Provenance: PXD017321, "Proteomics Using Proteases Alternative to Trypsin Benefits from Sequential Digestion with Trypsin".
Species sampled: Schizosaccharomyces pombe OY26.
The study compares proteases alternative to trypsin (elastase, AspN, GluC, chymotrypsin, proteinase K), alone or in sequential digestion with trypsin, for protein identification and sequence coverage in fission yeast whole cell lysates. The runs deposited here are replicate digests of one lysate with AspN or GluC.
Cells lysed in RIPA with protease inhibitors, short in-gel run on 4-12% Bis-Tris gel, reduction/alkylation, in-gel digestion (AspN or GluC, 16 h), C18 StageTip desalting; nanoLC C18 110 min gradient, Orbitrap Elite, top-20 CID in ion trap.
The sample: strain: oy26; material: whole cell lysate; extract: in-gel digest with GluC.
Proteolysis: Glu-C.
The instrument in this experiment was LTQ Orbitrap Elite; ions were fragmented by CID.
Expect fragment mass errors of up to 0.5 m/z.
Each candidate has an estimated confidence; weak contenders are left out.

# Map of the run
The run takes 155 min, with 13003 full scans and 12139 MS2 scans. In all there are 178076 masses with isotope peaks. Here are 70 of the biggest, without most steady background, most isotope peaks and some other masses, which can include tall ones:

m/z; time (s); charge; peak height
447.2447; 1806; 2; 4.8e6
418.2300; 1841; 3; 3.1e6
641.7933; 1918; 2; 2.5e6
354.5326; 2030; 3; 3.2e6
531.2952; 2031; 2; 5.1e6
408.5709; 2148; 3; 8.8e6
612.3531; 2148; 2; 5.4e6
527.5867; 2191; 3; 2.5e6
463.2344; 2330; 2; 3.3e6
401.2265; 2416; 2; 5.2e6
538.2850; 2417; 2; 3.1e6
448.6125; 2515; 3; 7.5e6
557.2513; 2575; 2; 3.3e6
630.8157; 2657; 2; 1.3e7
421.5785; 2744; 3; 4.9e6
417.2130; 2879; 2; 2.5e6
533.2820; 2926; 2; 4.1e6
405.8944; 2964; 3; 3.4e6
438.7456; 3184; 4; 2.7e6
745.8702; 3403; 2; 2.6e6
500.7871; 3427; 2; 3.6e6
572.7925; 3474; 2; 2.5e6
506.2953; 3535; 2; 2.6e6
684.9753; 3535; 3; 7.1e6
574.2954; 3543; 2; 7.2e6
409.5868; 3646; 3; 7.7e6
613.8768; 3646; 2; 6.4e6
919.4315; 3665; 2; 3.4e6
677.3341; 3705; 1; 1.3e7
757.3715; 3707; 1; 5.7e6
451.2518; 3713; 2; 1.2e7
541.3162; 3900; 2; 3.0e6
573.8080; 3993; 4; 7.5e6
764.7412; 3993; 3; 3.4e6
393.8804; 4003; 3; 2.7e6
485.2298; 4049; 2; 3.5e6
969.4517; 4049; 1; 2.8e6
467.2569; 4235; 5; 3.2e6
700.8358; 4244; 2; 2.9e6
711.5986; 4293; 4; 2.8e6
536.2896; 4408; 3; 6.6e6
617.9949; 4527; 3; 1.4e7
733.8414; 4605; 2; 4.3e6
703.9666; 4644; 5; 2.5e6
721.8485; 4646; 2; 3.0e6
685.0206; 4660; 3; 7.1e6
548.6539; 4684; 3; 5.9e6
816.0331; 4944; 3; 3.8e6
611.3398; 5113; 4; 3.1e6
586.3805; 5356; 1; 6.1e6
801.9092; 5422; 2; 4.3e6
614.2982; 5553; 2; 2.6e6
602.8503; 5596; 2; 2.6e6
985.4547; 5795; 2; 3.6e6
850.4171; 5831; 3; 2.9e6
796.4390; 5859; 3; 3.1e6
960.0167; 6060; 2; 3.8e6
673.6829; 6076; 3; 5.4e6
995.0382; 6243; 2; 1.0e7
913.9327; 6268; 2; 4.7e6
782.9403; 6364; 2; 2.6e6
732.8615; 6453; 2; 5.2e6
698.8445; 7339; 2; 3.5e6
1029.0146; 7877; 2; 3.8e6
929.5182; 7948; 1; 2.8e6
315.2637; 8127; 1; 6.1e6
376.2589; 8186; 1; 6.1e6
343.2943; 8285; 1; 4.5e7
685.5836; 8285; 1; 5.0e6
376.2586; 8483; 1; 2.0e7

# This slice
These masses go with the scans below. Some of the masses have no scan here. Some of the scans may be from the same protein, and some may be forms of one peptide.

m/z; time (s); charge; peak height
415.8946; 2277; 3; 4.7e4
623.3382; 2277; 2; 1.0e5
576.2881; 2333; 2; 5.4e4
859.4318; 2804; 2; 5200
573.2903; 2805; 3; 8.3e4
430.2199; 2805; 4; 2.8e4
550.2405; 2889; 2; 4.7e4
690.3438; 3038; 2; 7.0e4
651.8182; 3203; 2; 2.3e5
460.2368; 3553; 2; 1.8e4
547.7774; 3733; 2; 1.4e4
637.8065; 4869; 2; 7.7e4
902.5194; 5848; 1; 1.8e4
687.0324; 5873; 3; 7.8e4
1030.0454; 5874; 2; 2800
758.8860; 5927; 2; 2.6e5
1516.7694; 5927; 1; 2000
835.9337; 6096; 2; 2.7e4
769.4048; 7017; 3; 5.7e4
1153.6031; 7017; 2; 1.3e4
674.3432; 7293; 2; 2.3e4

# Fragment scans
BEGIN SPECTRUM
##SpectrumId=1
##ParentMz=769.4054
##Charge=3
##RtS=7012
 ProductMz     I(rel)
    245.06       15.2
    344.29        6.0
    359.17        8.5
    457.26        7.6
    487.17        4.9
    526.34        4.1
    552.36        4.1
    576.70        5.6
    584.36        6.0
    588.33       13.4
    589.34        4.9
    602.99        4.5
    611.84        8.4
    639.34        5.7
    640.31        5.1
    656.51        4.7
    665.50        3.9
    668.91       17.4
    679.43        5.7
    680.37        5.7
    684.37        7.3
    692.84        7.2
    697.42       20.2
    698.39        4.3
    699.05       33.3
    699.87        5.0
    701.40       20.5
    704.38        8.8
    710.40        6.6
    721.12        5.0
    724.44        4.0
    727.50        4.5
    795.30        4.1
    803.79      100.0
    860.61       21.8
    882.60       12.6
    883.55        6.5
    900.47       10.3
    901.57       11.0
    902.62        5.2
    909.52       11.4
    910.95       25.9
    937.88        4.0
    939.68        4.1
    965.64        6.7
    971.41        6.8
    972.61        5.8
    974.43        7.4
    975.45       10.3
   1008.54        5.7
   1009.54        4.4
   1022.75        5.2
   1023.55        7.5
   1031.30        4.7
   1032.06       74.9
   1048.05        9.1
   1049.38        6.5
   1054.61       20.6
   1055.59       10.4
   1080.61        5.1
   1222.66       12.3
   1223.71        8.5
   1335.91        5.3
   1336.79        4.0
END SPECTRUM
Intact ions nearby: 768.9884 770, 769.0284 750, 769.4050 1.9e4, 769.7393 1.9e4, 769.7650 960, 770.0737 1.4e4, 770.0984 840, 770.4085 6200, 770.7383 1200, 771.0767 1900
ID: TILQQIGQGDPALAQAITQNPE - 0.99
Assignments: y2 = 245.06, y3 = 359.17, y4 = 487.17, b5 = 584.36, y5 = 588.33, y5 13C = 589.34, b12-H2O^2 = 602.99, b12^2 = 611.84, b6-H2O = 679.43, b6-NH3 = 680.37, y6-NH3 = 684.37, b6 = 697.42, b6 13C = 698.39, y6 = 701.40, b14^2 = 704.38, b16^2 = 803.79, b8 = 882.60, b8 13C = 883.55, y8 = 900.47, b18-H2O^2 = 901.57, b18^2 = 910.95, b9 = 939.68, b19-H2O^2 = 965.64, y9 = 971.41, b10 = 1054.61, b10 13C = 1055.59, b12 = 1222.66, b12 13C = 1223.71

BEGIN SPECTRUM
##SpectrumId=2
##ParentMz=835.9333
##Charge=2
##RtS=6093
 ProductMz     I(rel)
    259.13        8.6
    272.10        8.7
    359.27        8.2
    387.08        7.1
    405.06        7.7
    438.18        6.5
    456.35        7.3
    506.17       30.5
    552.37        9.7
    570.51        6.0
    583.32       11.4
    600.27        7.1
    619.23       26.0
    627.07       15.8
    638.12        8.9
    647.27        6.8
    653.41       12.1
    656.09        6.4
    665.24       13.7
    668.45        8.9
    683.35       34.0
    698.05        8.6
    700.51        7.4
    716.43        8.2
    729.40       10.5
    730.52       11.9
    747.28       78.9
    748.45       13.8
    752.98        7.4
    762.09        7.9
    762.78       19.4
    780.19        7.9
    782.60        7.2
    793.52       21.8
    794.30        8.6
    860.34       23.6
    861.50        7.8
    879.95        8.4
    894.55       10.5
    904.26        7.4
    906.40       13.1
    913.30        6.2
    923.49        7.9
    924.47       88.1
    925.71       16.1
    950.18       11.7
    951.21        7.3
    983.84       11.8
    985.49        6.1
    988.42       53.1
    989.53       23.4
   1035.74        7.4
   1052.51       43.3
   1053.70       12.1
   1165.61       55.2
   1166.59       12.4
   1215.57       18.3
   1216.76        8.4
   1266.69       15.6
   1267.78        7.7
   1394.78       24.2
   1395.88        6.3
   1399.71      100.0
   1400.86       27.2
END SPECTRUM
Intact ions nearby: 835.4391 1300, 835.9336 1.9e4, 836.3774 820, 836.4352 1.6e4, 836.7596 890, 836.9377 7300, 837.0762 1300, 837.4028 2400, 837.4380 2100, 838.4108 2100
ID: SALPSGGIQIQITQEE - 0.99
Assignments: y2-H2O = 259.13, b3 = 272.10, y3-H2O = 387.08, y3 = 405.06, b5-H2O = 438.18, b5 = 456.35, y4 = 506.17, b7-H2O = 552.37, y5 = 619.23, b8-H2O = 665.24, b8 = 683.35, y6 = 747.28, y6 13C = 748.45, y7 = 860.34, y7 13C = 861.50, b10-H2O = 906.40, b10 = 924.47, y8 = 988.42, y8 13C = 989.53, b11 = 1052.51, b11 13C = 1053.70, b12 = 1165.61, b12 13C = 1166.59, y11 = 1215.57, y11 13C = 1216.76, b13 = 1266.69, b13 13C = 1267.78, b14 = 1394.78, b14 13C = 1395.88, y13 = 1399.71, y13 13C = 1400.86

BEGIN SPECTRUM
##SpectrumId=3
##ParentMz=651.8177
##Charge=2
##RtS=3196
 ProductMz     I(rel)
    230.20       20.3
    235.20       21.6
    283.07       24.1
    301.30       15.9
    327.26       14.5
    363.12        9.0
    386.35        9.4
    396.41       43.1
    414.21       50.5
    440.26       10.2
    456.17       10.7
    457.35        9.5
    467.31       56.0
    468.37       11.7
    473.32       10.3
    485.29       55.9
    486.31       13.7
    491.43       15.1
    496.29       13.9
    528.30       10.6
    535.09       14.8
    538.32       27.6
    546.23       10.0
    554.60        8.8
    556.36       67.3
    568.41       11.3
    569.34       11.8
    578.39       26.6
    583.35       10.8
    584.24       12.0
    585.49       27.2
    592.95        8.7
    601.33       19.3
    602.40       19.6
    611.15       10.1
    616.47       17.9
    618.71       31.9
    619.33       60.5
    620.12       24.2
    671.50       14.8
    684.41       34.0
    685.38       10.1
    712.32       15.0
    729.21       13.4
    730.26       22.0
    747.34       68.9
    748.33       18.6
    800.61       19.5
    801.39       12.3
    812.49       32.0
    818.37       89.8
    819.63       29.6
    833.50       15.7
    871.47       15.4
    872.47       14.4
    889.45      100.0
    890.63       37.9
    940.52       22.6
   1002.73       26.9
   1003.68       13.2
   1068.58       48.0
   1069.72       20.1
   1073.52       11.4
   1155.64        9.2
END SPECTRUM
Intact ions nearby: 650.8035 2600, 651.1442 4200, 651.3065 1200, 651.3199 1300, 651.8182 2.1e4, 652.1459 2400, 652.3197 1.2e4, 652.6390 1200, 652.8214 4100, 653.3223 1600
ID: SAAALAAQQQQSE - 0.99
Assignments: b3 = 230.20, y2 = 235.20, b4 = 301.30, y3 = 363.12, a5 = 386.35, b5 = 414.21, b6-H2O = 467.31, b6-H2O 13C = 468.37, b6 = 485.29, b6 13C = 486.31, b7-H2O = 538.32, b7 = 556.36, y5-H2O = 601.33, y5 = 619.33, b8 = 684.41, b8 13C = 685.38, y6 = 747.34, y6 13C = 748.33, b9 = 812.49, y7 = 818.37, y8-H2O = 871.47, y8 = 889.45, y8 13C = 890.63, b10 = 940.52, b11 = 1068.58, b11 13C = 1069.72, y10 = 1073.52, b12 = 1155.64

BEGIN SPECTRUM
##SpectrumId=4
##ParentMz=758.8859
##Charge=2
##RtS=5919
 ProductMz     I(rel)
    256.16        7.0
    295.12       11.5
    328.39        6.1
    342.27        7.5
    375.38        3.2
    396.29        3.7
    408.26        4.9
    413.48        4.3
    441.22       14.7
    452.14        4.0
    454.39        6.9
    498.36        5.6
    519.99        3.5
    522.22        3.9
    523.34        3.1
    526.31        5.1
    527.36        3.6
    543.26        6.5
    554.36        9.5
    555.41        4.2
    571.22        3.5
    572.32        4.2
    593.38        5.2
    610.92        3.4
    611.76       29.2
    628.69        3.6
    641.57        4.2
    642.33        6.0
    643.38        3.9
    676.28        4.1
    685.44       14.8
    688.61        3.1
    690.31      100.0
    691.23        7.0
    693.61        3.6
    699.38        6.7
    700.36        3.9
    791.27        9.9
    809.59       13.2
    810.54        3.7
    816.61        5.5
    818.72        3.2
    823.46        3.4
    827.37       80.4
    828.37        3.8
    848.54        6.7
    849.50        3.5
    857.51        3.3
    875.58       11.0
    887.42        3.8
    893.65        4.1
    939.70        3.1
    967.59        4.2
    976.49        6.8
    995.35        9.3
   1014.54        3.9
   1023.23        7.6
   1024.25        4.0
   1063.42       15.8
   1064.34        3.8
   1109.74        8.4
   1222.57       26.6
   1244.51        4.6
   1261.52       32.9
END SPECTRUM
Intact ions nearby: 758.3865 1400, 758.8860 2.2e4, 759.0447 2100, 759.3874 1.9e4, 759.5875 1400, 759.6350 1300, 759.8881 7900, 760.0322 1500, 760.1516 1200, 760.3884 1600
ID: ALAPTSTGQPANLFE - 0.99
Assignments: b3 = 256.16, y2 = 295.12, y3 = 408.26, b5 = 454.39, y4 = 522.22, y5 = 593.38, b7 = 642.33, y6 = 690.31, y6 13C = 691.23, b8 = 699.38, b8 13C = 700.36, b9-H2O = 809.59, b9 = 827.37, b9 13C = 828.37, y8-H2O = 857.51, y8 = 875.58, y9 = 976.49, b11 = 995.35, y10 = 1063.42, y10 13C = 1064.34, b12 = 1109.74, b13 = 1222.57, y12-NH3 = 1244.51, y12 = 1261.52

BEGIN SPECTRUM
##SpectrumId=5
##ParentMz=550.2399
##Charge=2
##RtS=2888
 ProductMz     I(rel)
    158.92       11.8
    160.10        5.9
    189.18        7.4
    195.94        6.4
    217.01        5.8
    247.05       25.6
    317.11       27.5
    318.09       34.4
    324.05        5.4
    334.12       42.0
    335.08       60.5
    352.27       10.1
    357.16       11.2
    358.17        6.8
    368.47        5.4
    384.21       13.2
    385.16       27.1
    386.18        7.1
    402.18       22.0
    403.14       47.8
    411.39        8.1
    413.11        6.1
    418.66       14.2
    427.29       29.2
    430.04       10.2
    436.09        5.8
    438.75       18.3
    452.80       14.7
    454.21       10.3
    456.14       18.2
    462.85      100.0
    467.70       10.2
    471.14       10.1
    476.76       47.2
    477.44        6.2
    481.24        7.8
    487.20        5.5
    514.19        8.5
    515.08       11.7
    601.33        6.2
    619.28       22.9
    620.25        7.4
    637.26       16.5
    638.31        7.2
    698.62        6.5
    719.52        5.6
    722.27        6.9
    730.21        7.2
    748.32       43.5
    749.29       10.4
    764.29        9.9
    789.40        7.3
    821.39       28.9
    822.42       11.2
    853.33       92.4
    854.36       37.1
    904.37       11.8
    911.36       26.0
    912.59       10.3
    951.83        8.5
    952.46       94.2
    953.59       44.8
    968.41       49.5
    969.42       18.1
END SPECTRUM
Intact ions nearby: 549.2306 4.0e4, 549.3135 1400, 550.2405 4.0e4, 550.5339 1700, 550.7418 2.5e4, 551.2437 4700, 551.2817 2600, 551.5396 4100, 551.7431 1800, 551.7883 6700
ID: MGYERSEVE - 0.99
Assignments: b2 = 189.18, y2 = 247.05, a3 = 324.05, b3-H2O = 334.12, b7^2 = 427.29, y7^2 = 456.14, b8^2 = 476.76, b4 = 481.24, y5-H2O = 601.33, y5 or b5-H2O = 619.28, b5 = 637.26, b5 13C = 638.31, y6 = 748.32, y6 13C = 749.29, b7 = 853.33, b7 13C = 854.36, y7 = 911.36, b8 = 952.46, b8 13C = 953.59, y8 = 968.41, y8 13C = 969.42

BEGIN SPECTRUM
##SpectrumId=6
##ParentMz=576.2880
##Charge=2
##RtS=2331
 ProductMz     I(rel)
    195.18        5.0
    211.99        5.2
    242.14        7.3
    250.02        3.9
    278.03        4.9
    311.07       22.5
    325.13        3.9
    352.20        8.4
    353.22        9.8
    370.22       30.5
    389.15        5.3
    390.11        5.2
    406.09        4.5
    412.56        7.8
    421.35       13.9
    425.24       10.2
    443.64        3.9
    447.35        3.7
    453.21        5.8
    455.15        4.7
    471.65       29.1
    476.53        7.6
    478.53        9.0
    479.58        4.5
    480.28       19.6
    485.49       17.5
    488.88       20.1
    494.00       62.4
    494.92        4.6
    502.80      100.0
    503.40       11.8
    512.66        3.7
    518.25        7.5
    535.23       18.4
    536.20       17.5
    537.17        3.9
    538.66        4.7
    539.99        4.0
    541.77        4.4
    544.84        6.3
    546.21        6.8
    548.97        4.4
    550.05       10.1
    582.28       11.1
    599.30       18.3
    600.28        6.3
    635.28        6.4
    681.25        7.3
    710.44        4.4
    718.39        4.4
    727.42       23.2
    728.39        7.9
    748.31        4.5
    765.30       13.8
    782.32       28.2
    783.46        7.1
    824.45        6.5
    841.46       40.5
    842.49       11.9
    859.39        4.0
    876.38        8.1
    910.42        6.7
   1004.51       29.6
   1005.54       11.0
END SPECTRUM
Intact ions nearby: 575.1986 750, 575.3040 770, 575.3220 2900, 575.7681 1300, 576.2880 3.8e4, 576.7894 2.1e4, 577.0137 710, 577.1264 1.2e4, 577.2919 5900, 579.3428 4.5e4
ID: KIQTQQNYE - 0.99
Assignments: b2 = 242.14, y2 = 311.07, b3-H2O = 352.20, b3-NH3 = 353.22, b3 = 370.22, b7^2 = 421.35, y3 = 425.24, b4-H2O = 453.21, b8-H2O^2 = 494.00, b8^2 = 502.80, y4-H2O = 535.23, b5-NH3 = 582.28, b5 = 599.30, b5 13C = 600.28, y5 = 681.25, b6-NH3 = 710.44, b6 = 727.42, b6 13C = 728.39, y6-NH3 = 765.30, y6 = 782.32, y6 13C = 783.46, b7-NH3 = 824.45, b7 = 841.46, b7 13C = 842.49, y7 = 910.42, b8 = 1004.51, b8 13C = 1005.54

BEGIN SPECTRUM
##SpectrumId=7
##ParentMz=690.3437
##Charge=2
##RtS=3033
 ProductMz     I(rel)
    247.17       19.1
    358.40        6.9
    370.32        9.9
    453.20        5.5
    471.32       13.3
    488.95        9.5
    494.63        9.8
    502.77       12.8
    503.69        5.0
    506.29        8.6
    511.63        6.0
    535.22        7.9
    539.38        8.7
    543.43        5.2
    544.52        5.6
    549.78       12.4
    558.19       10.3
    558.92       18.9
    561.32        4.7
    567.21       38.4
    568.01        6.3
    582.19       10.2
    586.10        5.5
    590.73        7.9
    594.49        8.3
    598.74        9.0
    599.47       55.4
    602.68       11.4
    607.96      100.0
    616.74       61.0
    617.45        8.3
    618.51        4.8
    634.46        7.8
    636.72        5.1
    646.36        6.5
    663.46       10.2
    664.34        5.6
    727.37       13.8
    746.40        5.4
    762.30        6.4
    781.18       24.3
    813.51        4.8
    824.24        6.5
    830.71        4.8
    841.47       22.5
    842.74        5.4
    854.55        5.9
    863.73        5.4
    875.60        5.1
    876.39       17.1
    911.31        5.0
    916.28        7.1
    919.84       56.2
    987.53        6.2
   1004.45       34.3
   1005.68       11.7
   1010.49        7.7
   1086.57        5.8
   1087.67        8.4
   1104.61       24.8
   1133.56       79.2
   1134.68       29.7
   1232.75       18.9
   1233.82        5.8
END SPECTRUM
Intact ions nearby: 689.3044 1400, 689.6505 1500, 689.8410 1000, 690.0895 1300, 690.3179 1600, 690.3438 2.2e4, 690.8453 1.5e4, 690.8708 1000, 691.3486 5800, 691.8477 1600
Relative to scan 6, this peptide measures about 228.11 Da heavier. Shared peaks include scan 6's b3, b5, b6, b7, b8 and b8^2. Moved by the same mass: that scan's y2 to 539.38 (y4 here), y6 to 1010.49 (y8 here).
ID: KIQTQQNYEVE - 0.99
Assignments: y2 = 247.17, b3 = 370.32, b4-H2O = 453.20, b4 = 471.32, b8^2 = 502.77, y4 = 539.38, b9^2 = 567.21, b5 = 599.47, b10^2 = 616.74, b6 = 727.37, y6 = 781.18, a7 = 813.51, b7 = 841.47, b8-NH3 = 987.53, b8 = 1004.45, y8 = 1010.49, b9 = 1133.56, b9 13C = 1134.68, b10 = 1232.75, b10 13C = 1233.82

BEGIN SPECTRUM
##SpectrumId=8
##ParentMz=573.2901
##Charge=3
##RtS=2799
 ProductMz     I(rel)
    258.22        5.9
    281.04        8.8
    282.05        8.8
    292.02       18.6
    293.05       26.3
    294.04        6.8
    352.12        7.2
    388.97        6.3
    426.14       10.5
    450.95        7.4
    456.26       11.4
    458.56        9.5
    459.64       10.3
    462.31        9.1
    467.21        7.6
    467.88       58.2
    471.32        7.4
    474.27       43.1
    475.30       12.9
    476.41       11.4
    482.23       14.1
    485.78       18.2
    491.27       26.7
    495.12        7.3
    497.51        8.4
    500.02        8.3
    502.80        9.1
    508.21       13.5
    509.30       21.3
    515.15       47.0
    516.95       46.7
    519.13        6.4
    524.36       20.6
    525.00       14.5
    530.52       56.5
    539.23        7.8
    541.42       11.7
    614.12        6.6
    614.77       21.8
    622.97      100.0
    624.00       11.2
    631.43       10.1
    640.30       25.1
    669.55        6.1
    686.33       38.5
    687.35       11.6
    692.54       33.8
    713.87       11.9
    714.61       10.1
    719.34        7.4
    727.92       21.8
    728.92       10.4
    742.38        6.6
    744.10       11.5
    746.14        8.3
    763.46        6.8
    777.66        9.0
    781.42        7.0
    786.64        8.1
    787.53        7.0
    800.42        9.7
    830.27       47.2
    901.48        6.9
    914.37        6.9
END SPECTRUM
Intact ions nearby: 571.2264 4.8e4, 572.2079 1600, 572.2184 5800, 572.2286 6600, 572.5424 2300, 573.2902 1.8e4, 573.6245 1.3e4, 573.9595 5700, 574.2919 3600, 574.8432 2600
ID: RAMRAAFNNPDRAVE - 0.99
Assignments: b4^2 = 258.22, y4-H2O = 456.26, b8^2 = 459.64, b12^3 = 467.88, y4 = 474.27, y4 13C = 475.30, b4 = 515.15, b9^2 = 516.95, b11^2 = 622.97, b6-NH3 = 640.30, y6 = 686.33, y6 13C = 687.35, y13^2 = 746.14, y14^2 = 781.42, y7 = 800.42, b8-NH3 = 901.48, y8 = 914.37

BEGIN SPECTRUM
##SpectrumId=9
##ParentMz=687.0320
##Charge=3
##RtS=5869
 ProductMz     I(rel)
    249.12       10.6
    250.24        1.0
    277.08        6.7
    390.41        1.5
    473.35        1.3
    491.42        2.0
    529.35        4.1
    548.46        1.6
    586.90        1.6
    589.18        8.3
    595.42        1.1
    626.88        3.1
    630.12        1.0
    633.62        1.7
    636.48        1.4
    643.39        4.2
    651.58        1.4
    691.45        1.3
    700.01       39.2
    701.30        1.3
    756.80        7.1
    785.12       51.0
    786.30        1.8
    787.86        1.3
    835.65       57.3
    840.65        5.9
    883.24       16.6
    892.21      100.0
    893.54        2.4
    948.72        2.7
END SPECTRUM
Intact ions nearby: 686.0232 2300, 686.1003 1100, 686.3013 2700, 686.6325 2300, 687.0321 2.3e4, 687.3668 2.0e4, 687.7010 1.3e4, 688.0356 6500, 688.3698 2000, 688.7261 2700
ID: YLLTGIPEDILNRQREE - 0.99
Assignments: a2 = 249.12, b4 = 491.42, y8^2 = 529.35, y15-H2O^3 or b15-H2O^3 = 589.18, y11^2 = 700.01, y12^2 = 756.80, y13^2 = 785.12, y14^2 = 835.65, b15-H2O^2 or y15-H2O^2 = 883.24, y15^2 or b15^2 = 892.21, y16^2 = 948.72

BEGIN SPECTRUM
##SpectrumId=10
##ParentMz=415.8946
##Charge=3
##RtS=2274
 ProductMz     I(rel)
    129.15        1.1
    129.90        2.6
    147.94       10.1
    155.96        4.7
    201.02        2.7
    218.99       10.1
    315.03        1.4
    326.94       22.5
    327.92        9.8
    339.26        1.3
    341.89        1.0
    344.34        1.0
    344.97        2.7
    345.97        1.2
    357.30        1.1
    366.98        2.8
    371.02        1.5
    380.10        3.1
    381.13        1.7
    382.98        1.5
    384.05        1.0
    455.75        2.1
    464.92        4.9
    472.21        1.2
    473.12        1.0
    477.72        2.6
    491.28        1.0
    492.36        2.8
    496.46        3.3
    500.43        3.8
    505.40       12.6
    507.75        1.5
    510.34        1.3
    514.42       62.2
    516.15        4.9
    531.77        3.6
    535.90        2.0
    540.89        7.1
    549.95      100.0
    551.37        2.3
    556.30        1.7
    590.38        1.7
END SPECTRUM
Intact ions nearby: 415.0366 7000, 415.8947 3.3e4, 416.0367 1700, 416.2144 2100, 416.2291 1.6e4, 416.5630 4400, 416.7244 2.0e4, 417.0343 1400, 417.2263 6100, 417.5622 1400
ID: KKVEAPSSTVAE - 0.99
Assignments: y1 = 147.94, y2 = 218.99, b6^2 = 326.94, b9^2 = 464.92, b10-H2O^2 = 505.40, b10^2 = 514.42, b11^2 = 549.95

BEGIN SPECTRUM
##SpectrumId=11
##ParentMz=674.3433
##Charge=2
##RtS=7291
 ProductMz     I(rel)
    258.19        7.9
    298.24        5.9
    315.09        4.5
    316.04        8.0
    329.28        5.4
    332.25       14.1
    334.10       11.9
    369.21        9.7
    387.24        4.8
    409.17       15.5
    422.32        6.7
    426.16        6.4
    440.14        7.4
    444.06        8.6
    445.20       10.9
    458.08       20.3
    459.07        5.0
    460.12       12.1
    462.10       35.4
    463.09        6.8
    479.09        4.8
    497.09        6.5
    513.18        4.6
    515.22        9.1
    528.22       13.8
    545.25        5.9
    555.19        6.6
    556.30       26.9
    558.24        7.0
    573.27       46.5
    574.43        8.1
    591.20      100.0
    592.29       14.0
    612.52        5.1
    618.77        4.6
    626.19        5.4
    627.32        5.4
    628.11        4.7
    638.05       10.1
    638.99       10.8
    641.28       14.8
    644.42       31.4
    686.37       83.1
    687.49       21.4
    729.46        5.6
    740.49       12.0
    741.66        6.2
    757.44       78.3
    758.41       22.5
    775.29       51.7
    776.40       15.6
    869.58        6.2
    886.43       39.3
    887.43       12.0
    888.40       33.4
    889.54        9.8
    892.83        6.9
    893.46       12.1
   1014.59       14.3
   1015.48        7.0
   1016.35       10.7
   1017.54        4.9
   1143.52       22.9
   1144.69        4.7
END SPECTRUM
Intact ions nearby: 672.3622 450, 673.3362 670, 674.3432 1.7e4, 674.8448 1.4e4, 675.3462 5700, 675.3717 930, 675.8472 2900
ID: AFLQLLAEGAEGE - 0.99
Assignments: b3-NH3 = 315.09, y3-H2O = 316.04, b3 = 332.25, y3 = 334.10, y5-H2O = 444.06, b4 = 460.12, y5 = 462.10, y5 13C = 463.09, a5 = 545.25, b5-H2O = 555.19, b5-NH3 = 556.30, b5 = 573.27, b5 13C = 574.43, y6 = 591.20, y6 13C = 592.29, b6 = 686.37, b6 13C = 687.49, a7 = 729.46, b7 = 757.44, b7 13C = 758.41, y8 = 775.29, y8 13C = 776.40, b8-NH3 = 869.58, b8 = 886.43, b8 13C = 887.43, y9 = 888.40, y9 13C = 889.54, b10 = 1014.59, b10 13C = 1015.48, y10 = 1016.35, y10 13C = 1017.54, b11 = 1143.52, b11 13C = 1144.69

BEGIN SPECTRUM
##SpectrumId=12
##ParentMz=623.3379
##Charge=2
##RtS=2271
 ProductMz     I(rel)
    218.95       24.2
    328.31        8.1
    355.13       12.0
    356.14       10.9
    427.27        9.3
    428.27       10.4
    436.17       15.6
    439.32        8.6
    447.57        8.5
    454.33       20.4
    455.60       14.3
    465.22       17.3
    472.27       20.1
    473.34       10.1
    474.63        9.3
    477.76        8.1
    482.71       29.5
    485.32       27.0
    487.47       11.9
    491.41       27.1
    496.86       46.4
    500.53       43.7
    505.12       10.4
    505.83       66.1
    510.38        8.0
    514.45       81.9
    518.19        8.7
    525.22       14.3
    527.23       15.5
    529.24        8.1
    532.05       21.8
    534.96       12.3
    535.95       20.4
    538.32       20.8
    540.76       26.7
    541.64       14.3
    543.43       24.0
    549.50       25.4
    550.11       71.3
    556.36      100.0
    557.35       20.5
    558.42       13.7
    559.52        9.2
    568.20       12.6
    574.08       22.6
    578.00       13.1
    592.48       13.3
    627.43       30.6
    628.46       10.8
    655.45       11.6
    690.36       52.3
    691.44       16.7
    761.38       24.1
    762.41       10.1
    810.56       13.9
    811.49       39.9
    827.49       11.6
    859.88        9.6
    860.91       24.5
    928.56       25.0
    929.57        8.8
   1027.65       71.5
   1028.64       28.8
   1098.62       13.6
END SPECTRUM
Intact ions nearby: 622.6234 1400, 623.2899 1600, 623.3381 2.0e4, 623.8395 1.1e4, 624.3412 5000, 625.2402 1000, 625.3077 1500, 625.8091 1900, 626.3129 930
ID: KKVEAPSSTVAE - 0.99
Assignments: a3 = 328.31, b4 = 485.32, b10^2 = 514.45, b5-H2O = 538.32, b11^2 = 550.11, b5 = 556.36, b5 13C = 557.35, y7 = 690.36, y7 13C = 691.44, y8 = 761.38, y8 13C = 762.41, b8 = 827.49, b9 = 928.56, b9 13C = 929.57, b10 = 1027.65, b10 13C = 1028.64, b11 = 1098.62

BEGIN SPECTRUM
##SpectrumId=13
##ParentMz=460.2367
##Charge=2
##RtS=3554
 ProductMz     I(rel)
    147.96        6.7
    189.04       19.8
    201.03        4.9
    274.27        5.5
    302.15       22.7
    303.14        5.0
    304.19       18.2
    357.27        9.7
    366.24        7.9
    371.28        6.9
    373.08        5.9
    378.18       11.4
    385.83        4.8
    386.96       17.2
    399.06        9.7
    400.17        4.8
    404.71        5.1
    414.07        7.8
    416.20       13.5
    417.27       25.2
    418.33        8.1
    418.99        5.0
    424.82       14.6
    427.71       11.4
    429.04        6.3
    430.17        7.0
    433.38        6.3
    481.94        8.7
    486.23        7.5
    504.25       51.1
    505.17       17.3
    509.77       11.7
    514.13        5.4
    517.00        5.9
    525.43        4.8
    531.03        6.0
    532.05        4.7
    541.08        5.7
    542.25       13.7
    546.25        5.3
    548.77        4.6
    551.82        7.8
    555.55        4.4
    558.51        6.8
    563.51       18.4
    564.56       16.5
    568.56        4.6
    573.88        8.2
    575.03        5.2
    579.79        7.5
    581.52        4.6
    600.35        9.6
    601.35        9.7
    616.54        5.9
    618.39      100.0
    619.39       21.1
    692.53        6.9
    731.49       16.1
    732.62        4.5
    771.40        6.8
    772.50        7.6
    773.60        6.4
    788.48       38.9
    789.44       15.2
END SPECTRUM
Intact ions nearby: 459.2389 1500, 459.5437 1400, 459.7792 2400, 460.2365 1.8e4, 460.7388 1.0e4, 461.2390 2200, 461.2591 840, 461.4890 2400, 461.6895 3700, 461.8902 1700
ID: MGINSIRE - 0.99
Assignments: b2 = 189.04, a3 = 274.27, b3 = 302.15, y2 = 304.19, y6^2 = 366.24, b7^2 = 386.96, b4 = 416.20, y3 = 417.27, y3 13C = 418.33, y4 = 504.25, y4 13C = 505.17, y5-H2O = 600.35, y5-NH3 = 601.35, y5 = 618.39, y5 13C = 619.39, y6 = 731.49, y6 13C = 732.62, y7-NH3 = 771.40, b7 = 772.50, y7 = 788.48, y7 13C = 789.44

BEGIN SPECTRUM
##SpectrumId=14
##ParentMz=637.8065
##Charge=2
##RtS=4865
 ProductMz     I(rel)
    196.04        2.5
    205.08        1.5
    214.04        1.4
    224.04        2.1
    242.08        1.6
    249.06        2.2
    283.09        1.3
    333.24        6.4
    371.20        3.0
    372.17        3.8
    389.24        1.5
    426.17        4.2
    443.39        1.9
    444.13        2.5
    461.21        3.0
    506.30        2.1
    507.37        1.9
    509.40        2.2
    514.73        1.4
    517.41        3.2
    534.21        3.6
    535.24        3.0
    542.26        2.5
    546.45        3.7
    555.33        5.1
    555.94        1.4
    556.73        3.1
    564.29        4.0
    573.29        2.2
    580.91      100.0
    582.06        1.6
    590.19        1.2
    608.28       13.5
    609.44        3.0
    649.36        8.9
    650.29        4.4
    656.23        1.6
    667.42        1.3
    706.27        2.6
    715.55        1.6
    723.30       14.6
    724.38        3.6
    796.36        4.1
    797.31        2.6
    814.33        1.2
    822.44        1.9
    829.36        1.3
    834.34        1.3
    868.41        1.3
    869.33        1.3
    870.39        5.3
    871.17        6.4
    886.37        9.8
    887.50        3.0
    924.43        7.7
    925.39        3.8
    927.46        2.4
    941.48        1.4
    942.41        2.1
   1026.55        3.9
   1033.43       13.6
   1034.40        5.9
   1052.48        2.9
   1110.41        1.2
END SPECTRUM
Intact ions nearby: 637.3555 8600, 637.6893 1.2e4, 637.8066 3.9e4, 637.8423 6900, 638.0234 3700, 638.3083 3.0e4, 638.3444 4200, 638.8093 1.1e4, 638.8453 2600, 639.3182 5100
ID: QIFYDFQKGE - 0.99
Assignments: y2 = 205.08, b2-H2O = 224.04, y3 = 333.24, b3-H2O = 371.20, b3-NH3 = 372.17, y4 = 461.21, y8^2 = 517.41, b4-H2O = 534.21, y5 = 608.28, y5 13C = 609.44, b5-H2O = 649.36, y6-NH3 = 706.27, y6 = 723.30, y6 13C = 724.38, b6-H2O = 796.36, b6 = 814.33, y7 = 886.37, y7 13C = 887.50, b7-H2O = 924.43, b7 = 942.41, y8 = 1033.43, y8 13C = 1034.40, b8-H2O = 1052.48

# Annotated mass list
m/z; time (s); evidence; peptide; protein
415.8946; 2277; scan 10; KKVEAPSSTVAE; rhp23
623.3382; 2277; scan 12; KKVEAPSSTVAE; rhp23
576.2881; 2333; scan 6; KIQTQQNYE; rhp23
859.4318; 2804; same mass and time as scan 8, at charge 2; RAMRAAFNNPDRAVE; rhp23
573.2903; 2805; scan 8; RAMRAAFNNPDRAVE; rhp23
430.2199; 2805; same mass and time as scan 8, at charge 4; RAMRAAFNNPDRAVE; rhp23
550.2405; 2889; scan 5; MGYERSEVE; rhp23
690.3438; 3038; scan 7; KIQTQQNYEVE; rhp23
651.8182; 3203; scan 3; SAAALAAQQQQSE; rhp23
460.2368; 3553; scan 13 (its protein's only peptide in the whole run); MGINSIRE; SPBC21C3.14c (rests on one peptide)
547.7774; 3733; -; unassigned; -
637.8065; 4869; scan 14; QIFYDFQKGE; gst2
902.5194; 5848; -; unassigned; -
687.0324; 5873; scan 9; YLLTGIPEDILNRQREE; rhp23
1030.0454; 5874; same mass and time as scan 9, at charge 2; YLLTGIPEDILNRQREE; rhp23
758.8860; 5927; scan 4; ALAPTSTGQPANLFE; rhp23
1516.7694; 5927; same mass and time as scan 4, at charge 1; ALAPTSTGQPANLFE; rhp23
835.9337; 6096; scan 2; SALPSGGIQIQITQEE; rhp23
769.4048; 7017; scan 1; TILQQIGQGDPALAQAITQNPE; rhp23
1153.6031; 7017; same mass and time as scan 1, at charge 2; TILQQIGQGDPALAQAITQNPE; rhp23
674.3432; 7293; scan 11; AFLQLLAEGAEGE; rhp23

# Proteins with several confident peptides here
- Scans 1, 2, 3, 4, 5, 6, 7, 8, 9, 10, 11 and 12: 11 peptides of UV excision repair protein rhp23 (rhp23, O74803). These scans cover residues 30-40, 99-110, 157-225 and 272-322 of its 368 residues.